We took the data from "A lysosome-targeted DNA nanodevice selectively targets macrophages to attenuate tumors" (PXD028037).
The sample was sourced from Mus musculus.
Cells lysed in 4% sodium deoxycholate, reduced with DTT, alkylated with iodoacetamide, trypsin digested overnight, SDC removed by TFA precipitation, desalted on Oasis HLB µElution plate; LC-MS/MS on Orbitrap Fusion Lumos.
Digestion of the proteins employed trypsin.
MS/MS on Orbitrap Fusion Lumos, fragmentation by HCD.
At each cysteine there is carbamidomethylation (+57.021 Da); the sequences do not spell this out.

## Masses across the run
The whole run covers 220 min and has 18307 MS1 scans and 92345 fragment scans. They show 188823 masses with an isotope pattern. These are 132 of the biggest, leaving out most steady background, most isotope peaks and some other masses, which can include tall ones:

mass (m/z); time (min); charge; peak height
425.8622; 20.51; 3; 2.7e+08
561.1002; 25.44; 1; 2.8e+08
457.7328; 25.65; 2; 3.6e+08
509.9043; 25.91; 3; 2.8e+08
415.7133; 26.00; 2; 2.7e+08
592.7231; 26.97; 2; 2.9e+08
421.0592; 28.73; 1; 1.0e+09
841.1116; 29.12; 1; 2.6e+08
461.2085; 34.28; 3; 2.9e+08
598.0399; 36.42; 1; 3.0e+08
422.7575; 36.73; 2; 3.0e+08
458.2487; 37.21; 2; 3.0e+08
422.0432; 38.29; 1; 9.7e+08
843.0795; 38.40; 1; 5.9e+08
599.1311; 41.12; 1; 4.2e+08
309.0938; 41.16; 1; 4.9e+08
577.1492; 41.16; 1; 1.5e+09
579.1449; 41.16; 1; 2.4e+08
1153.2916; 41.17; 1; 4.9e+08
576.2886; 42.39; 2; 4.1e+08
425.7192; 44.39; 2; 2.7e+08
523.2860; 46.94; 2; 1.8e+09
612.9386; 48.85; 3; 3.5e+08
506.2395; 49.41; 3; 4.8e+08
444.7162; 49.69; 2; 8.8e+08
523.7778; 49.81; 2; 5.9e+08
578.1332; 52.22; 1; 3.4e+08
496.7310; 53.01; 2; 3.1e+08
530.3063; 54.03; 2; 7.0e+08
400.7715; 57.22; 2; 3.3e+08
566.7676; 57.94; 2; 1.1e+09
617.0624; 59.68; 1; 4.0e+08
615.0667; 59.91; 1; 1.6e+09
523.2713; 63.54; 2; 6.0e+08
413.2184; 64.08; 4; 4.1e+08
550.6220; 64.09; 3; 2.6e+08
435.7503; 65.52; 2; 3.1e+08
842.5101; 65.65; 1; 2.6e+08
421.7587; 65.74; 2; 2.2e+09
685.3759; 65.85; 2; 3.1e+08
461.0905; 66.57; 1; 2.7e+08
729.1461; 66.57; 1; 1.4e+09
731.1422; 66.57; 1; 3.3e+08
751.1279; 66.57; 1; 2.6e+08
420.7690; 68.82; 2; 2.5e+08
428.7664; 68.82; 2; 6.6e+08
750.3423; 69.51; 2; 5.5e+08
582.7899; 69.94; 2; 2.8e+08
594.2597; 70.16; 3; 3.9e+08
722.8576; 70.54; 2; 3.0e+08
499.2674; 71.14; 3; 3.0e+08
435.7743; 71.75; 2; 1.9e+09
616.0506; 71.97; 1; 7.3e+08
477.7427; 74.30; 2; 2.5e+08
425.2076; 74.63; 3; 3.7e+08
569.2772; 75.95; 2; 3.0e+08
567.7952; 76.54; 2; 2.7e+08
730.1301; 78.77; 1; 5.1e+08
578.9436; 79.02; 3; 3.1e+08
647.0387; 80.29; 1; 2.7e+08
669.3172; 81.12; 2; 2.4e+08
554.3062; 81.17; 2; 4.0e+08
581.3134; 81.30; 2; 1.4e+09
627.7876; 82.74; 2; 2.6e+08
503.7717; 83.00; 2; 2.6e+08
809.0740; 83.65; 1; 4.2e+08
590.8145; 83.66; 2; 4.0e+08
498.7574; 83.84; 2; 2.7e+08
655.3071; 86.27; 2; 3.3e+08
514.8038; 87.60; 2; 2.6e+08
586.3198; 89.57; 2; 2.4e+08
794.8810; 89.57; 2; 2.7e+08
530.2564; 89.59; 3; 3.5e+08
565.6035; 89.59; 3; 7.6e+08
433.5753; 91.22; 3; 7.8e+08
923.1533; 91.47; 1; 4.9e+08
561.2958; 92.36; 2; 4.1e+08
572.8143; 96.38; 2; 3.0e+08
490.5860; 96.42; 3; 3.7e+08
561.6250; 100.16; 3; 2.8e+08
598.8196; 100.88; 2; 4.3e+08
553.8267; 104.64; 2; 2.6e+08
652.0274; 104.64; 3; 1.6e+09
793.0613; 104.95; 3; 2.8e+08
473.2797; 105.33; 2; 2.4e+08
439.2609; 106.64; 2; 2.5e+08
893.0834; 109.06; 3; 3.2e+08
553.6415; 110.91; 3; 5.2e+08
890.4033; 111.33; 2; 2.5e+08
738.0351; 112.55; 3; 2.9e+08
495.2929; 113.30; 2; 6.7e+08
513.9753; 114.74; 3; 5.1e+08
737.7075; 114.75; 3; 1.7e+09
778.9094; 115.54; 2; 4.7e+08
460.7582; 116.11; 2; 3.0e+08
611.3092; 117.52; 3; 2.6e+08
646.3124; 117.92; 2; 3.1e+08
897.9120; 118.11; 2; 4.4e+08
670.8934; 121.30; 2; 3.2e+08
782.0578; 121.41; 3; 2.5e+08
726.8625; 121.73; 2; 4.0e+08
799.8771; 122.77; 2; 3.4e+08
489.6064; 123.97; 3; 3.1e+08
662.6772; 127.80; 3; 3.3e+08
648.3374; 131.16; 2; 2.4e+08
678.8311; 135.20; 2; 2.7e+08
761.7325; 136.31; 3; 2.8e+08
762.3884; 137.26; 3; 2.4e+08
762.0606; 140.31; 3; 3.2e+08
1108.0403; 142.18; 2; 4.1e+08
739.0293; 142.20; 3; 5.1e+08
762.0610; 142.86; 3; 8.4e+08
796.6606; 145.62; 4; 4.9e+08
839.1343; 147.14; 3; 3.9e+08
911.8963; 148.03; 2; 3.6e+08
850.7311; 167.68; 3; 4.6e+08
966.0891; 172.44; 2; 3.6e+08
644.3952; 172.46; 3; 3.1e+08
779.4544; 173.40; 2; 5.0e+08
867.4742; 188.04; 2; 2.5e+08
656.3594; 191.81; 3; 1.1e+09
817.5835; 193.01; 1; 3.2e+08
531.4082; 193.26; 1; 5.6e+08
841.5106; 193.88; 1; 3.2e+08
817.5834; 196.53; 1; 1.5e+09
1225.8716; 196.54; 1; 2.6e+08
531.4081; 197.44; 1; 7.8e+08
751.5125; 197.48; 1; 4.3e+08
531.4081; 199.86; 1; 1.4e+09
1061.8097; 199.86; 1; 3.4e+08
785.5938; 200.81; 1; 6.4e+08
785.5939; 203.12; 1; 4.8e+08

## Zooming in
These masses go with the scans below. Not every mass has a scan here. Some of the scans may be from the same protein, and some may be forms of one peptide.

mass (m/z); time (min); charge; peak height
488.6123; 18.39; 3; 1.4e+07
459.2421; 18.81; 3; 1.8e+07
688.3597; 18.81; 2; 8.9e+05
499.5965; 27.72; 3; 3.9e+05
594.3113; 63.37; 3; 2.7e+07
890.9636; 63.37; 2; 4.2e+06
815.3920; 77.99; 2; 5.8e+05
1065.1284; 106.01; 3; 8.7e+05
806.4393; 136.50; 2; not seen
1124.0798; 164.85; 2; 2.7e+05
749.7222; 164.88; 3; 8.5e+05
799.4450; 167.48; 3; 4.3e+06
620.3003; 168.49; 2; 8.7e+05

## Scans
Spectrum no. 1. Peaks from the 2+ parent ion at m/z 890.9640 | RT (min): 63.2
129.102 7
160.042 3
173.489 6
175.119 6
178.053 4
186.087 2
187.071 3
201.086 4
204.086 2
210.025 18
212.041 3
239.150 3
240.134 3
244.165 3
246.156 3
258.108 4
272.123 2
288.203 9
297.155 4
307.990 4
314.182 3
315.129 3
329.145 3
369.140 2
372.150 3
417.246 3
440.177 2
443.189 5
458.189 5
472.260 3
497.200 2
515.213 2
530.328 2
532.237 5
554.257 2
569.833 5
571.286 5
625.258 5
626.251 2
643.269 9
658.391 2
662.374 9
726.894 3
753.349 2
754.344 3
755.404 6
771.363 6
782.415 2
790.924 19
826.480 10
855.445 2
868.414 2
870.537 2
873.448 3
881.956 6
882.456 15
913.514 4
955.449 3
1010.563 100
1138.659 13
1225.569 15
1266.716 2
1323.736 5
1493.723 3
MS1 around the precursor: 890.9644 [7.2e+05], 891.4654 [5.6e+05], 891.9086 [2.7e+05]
Ions assigned:
ion	m/z
y1 +R	175.119
y2 +L	288.203
y3 +E	417.246
y4 +L	530.328
y5 +Q	658.391
y7 +PA	826.480
y8 +S	913.514
y9 +P	1010.563
y10 +K	1138.659
y10++	569.833
y11 +Q	1266.716
y12 +G	1323.736
y12++	662.374
y13++ +E	726.894
y14++ +G	755.404
y15++ +A	790.924
y16++ +E	855.445
b2 +AE	201.086
b3 +A	272.123
b4 +G	329.145
b5 +E	458.189
b6 +G	515.213
b7 +Q	643.269
b8 +K	771.363
b9 +P	868.414
b10 +S	955.449
b15	1493.723
y15-NH3++	782.415
b5-H2O	440.177
b6-H2O	497.200
b7-H2O	625.258
b8-H2O	753.349
b8-NH3	754.344
p-H2O++	881.956
p-NH3++	882.456
int. GQ	186.087
int. GE	187.071
int. EAG	258.108
int. PAQ	297.155
int. GQK	314.182
int. EGQ	315.129
int. GEGQ	372.150
Proposed peptide: AEAGEGQKPSPAQLELR - confident

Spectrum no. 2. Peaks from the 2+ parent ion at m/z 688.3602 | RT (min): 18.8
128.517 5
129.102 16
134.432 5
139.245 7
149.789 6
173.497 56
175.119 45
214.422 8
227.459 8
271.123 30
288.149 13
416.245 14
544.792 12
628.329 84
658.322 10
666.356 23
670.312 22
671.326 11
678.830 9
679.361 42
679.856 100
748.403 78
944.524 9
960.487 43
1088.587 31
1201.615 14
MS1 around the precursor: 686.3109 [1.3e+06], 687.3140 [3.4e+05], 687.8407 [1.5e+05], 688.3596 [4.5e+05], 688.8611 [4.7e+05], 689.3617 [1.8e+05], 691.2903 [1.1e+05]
Ions assigned:
ion	m/z
y1 +R	175.119
y7	748.403
y9 +PD	960.487
y10 +K	1088.587
y10++	544.792
b2 +MR	288.149
b3 +K	416.245
b5 +PD	628.329
b11	1201.615
b2-NH3	271.123
p-H2O++	679.361
p-NH3++	679.856
Proposed peptide: MRKPDGSTVTQR - fairly confident

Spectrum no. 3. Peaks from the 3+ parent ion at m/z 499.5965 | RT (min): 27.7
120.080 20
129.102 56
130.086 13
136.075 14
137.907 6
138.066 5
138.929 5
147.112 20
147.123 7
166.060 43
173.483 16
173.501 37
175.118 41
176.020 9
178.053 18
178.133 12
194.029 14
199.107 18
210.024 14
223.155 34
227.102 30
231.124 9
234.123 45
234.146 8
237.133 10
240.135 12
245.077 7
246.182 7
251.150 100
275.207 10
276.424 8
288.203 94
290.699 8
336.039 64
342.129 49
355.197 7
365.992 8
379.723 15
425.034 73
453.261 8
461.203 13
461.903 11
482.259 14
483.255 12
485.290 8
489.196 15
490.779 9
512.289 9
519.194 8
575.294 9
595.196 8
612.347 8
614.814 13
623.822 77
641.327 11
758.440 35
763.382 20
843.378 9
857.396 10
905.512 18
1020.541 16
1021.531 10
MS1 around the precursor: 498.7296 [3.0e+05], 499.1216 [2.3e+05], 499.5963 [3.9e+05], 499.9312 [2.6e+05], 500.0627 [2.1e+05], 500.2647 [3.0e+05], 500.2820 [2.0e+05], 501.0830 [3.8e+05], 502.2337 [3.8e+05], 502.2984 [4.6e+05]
Ions assigned:
ion	m/z
y1 +K	147.112
y2 +K	275.207
y6	758.440
y6++	379.723
y7 +F	905.512
y7++	453.261
y8 +D	1020.541
y9++ +E	575.294
y10++ +P	623.822
y11+++ +H	461.903
b2 +LH	251.150
y1-H2O	129.102
y1-NH3	130.086
y10-H2O++	614.814
a2	223.155
int. PED	342.129
int. PEK	355.197
int. PEDF	489.196
immonium F	120.080
Proposed peptide: LHPEDFPEKEKK - confident

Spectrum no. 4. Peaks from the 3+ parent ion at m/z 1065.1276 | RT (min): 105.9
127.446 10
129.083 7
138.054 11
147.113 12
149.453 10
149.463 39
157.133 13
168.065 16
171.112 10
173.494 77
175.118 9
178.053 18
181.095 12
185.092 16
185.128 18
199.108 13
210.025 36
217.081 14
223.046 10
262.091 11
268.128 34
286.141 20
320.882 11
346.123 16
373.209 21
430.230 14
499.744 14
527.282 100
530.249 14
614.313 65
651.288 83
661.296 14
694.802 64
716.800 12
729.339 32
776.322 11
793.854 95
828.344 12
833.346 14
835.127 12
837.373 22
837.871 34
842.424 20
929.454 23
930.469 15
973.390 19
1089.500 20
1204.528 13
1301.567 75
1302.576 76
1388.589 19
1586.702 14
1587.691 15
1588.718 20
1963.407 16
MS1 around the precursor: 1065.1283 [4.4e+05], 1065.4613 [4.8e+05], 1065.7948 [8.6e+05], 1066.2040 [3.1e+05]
Ions assigned:
ion	m/z
y1 +K	147.113
y3 +PE	373.209
y4 +G	430.230
y5 +P	527.282
y6 +S	614.313
y7 +D	729.339
y8 +L	842.424
y9 +S	929.454
y10 +C	1089.500
y11 +D	1204.528
y12 +P	1301.567
y12++	651.288
y13 +S	1388.589
y13++	694.802
y15 +PT	1586.702
y15++	793.854
y16++ +S	837.373
b2 +AL	185.128
b5 +SEE	530.249
b6 +M	661.296
b8 +GD	833.346
a2	157.133
int. PT-CO	171.112
int. PT-H2O	181.095
int. SP	185.092
int. PT	199.108
int. SE	217.081
int. SPT-H2O	268.128
int. SPT	286.141
int. SEE	346.123
y16++ M+1	837.871
y12 M+1	1302.576
Proposed peptide: ALSEEMGDTLEEGSASPTSPDCSLDSPGPEK - confident

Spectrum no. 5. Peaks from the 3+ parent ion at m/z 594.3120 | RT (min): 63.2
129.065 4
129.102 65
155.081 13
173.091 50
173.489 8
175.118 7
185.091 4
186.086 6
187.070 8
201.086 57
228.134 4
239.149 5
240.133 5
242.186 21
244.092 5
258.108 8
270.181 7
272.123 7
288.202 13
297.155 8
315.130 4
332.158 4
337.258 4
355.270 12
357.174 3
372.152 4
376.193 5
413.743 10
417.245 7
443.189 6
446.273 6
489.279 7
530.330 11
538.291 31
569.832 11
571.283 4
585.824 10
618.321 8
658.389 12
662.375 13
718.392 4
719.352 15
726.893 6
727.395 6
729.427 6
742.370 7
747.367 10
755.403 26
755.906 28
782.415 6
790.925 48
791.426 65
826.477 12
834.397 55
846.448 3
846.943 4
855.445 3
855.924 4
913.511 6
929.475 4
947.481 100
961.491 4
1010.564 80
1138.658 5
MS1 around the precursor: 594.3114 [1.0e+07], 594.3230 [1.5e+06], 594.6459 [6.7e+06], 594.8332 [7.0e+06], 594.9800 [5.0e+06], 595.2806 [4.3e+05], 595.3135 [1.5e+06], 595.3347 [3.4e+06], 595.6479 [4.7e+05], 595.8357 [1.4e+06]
Same neutral mass as scan 1, at another charge and at about the same time. Shared peaks include that scan's y9, y10, y10++, y12++, y13++, y14++, y15++ and y16++.
Ions assigned:
ion	m/z
y1 +R	175.118
y2 +L	288.202
y3 +E	417.245
y4 +L	530.330
y5 +Q	658.389
y6 +A	729.427
y7 +P	826.477
y7++	413.743
y8 +S	913.511
y9 +P	1010.564
y10 +K	1138.658
y10++	569.832
y12++ +GQ	662.375
y13++ +E	726.893
y14++ +G	755.403
y15++ +A	790.925
y16++ +E	855.445
b2 +AE	201.086
b3 +A	272.123
b15++	747.367
y15-NH3++	782.415
a2	173.091
int. AG	129.065
int. PS	185.091
int. GQ	186.086
int. GE	187.070
int. GEG	244.092
int. EAG	258.108
int. PAQ	297.155
int. EGQ	315.130
int. GEGQ	372.152
y13++ M+1	727.395
y14++ M+1	755.906
y15++ M+1	791.426
Proposed peptide: AEAGEGQKPSPAQLELR - confident
Another precursor seems to contribute: LKLSEELSGGR, charge 2, m/z 594.83; its peaks: b2 242.186, b3 355.270, y4 376.193, y5 489.279, y6 618.321, y8 834.397, y9 947.481

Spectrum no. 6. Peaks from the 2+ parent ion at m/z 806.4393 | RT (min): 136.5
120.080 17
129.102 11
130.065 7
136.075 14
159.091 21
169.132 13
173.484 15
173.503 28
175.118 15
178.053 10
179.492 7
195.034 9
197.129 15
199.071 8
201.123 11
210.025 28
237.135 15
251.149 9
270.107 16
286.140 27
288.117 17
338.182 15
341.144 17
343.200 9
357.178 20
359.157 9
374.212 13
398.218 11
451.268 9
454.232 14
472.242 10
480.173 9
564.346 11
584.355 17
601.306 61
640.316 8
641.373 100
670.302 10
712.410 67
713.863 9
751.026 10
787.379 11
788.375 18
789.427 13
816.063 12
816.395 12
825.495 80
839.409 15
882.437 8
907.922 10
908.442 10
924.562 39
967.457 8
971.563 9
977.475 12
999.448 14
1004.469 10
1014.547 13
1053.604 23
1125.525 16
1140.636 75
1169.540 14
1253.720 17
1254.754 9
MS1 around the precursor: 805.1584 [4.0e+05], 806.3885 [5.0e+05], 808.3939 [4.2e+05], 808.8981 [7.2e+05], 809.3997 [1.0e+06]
Ions assigned:
ion	m/z
y1 +R	175.118
y3 +AQ	374.212
y5 +PL	584.355
y6 +G	641.373
y7 +A	712.410
y8 +L	825.495
y9 +V	924.562
y10 +E	1053.604
y11 +S	1140.636
y12 +L	1253.720
b3 +ESA	288.117
b4 +A	359.157
b5 +L	472.242
b8 +SEV	787.379
b2-H2O	199.071
b3-H2O	270.107
b4-H2O	341.144
b5-H2O	454.232
b7-H2O	670.302
int. LS	201.123
int. SAAL	343.200
Proposed peptide: ESAALSEVLAGPLAQR - confident

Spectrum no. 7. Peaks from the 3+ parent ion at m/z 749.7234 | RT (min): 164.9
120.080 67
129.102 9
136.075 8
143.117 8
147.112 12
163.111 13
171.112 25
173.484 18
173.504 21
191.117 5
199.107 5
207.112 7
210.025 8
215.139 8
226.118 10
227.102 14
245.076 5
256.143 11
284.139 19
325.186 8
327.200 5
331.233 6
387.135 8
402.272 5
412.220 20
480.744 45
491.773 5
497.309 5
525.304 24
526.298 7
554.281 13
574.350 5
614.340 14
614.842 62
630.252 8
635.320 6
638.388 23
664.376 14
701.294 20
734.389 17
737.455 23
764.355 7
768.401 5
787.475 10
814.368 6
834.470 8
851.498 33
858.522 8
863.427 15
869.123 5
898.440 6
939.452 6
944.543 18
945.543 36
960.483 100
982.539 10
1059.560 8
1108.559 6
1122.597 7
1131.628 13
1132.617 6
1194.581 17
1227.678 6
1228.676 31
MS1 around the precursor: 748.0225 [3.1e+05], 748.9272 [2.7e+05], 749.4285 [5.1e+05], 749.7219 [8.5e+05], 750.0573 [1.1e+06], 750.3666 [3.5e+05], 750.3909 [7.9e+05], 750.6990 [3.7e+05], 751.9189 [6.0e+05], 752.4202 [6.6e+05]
Ions assigned:
ion	m/z
y1 +K	147.112
y3 +AI	331.233
y4 +A	402.272
y6 +TA	574.350
y7 +C	734.389
y8 +E	863.427
y9 +P	960.483
y9++	480.744
y10++ +F	554.281
y11 +S	1194.581
b4	412.220
b5 +I	525.304
b6 +L	638.388
b7 +V	737.455
b8 +N	851.498
b9 +M	982.539
y1-H2O	129.102
b8-NH3	834.470
b11-H2O	1122.597
a5	497.309
int. PE-CO	199.107
int. PQ	226.118
int. PE	227.102
int. PQV	325.186
int. LVN	327.200
int. PEC	387.135
int. PECTAA	630.252
immonium F	120.080
Proposed peptide: SPQVILVNMASFPECTAAAIK - confident

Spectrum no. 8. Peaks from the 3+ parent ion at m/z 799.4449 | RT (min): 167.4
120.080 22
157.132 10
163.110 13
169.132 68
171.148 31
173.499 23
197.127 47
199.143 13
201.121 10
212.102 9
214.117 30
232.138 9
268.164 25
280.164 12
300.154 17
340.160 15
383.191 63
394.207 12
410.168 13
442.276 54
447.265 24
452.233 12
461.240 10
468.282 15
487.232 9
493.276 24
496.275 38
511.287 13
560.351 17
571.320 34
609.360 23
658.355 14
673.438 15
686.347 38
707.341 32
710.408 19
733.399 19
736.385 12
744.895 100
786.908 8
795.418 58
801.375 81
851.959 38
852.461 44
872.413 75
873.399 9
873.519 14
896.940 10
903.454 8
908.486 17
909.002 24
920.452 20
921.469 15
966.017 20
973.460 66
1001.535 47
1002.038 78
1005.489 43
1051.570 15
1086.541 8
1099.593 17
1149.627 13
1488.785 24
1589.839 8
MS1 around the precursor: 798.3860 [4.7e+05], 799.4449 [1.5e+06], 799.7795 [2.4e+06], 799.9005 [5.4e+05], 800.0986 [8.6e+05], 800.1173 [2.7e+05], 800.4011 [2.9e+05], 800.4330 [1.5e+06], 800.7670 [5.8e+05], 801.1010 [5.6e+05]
Ions assigned:
ion	m/z
y4	447.265
y5 +L	560.351
y6 +L	673.438
y8 +AE	873.519
y10 +FE	1149.627
y13 +PNQ	1488.785
y13++	744.895
y14 +T	1589.839
y14++	795.418
y15++ +I	851.959
y17++ +DI	966.017
y18++ +A	1001.535
y20++ +PV	1099.593
y20+++	733.399
b2 +VV	199.143
y9-NH3++	493.276
y13-NH3++	736.385
y14-NH3++	786.908
a2	171.148
int. PVA	268.164
int. ADI	300.154
int. PNQ	340.160
int. PVAD	383.191
int. PNQF	487.232
int. PVADI	496.275
int. PVADII	609.360
immonium F	120.080
y15++ M+1	852.461
y18++ M+1	1002.038
Proposed peptide: VVPVADIITPNQFEAELLSGRK - confident

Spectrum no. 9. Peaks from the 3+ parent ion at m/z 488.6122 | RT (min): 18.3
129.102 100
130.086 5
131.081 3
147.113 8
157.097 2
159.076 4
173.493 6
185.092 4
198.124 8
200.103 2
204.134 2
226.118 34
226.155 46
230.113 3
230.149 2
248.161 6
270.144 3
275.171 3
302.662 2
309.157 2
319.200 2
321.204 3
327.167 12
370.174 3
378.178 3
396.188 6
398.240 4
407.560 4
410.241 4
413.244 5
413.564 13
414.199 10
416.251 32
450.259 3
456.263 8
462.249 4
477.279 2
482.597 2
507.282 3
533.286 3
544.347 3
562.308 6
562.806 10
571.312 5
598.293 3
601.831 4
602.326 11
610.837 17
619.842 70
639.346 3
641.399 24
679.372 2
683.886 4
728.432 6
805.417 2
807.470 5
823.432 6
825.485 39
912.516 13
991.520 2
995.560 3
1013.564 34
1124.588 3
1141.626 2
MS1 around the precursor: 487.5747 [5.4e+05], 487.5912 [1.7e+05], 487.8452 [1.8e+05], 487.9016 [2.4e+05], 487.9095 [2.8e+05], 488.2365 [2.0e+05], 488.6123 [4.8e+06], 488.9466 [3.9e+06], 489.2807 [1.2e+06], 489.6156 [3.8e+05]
Ions assigned:
ion	m/z
y5++	327.167
y7 +LG	823.432
b6	641.399
b6++	321.204
y7-H2O	805.417
Proposed peptide: KVGDKILGDLSYR - tentative

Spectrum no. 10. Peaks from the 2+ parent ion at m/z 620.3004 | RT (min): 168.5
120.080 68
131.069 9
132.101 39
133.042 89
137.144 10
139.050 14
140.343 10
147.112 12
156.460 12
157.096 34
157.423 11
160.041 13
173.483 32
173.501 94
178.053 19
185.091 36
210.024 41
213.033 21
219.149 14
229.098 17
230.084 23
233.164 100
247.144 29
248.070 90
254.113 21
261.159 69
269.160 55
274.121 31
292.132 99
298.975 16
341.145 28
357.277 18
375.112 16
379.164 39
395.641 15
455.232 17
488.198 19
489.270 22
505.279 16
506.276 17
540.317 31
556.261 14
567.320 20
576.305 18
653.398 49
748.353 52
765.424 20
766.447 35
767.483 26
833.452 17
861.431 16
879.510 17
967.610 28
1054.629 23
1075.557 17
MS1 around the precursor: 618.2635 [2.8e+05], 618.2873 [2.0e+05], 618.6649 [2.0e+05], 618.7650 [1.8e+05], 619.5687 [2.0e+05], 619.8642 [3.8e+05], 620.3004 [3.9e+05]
Ions assigned:
ion	m/z
y1 +L	132.101
y2 +C	292.132
y3 +S	379.164
b2 +FL	261.159
b4 +LD	489.270
b5 +S	576.305
b7 +DG	748.353
b8 +L	861.431
y2-H2O	274.121
a2	233.164
int. DSDG	375.112
immonium F	120.080
immonium C(cam)	133.042
Proposed peptide: FLLDSDGLSCL - confident

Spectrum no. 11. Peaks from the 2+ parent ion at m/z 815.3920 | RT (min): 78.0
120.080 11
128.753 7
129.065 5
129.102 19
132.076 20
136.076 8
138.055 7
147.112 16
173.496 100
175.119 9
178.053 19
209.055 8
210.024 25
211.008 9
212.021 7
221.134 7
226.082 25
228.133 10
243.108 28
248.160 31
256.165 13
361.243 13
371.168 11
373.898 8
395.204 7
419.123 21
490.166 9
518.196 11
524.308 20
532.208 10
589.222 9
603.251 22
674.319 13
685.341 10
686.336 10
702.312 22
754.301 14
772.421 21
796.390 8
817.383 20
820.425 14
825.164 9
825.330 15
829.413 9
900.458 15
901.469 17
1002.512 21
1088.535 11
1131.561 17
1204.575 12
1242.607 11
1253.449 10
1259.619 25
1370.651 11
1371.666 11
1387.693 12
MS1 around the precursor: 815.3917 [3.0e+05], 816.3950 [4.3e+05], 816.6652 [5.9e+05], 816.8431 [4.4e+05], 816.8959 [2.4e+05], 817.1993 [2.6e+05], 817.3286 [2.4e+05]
Ions assigned:
ion	m/z
y1 +K	147.112
y2 +T	248.160
y3 +I	361.243
y4 +Y	524.308
y6 +TF	772.421
y7 +E	901.469
y8 +T	1002.512
y9 +E	1131.561
y10 +Q	1259.619
y11 +Q	1387.693
b2 +NQ	243.108
b3 +Q	371.168
y1-H2O	129.102
y10-NH3	1242.607
y11-NH3	1370.651
y11-H2O++	685.341
b2-NH3	226.082
immonium F	120.080
immonium Y	136.076
y11-NH3 M+1	1371.666
Proposed peptide: NQQQETETFYITK - confident

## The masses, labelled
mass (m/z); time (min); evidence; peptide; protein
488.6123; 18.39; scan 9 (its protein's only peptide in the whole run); KVGDKILGDLSYR (uncertain); Med17, if the peptide is right (rests on one peptide)
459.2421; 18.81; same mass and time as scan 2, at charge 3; MRKPDGSTVTQR; Pdxk
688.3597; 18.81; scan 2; MRKPDGSTVTQR; Pdxk
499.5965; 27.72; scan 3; LHPEDFPEKEKK; Ndufc2
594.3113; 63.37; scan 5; AEAGEGQKPSPAQLELR; Pdxk
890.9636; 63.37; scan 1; AEAGEGQKPSPAQLELR; Pdxk
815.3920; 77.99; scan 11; NQQQETETFYITK; Arhgap4
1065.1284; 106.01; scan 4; ALSEEMGDTLEEGSASPTSPDCSLDSPGPEK; Sash3
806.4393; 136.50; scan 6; ESAALSEVLAGPLAQR; Arhgap4
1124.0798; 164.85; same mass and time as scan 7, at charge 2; SPQVILVNMASFPECTAAAIK; Mrrf
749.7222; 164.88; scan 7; SPQVILVNMASFPECTAAAIK; Mrrf
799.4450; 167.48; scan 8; VVPVADIITPNQFEAELLSGRK; Pdxk
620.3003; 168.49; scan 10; FLLDSDGLSCL; Mrpl46

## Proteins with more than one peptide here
- Scans 1, 2, 5 and 8: 3 peptides of Pyridoxal kinase (Pdxk, Q8K183). These scans cover residues 140-161, 207-218 and 276-292 of its 312 residues.
- Scans 6 and 11: 2 peptides of Rho GTPase activating protein 4 (Arhgap4, B1AUY3). These scans cover residues 117-132 and 452-464 of its 965 residues.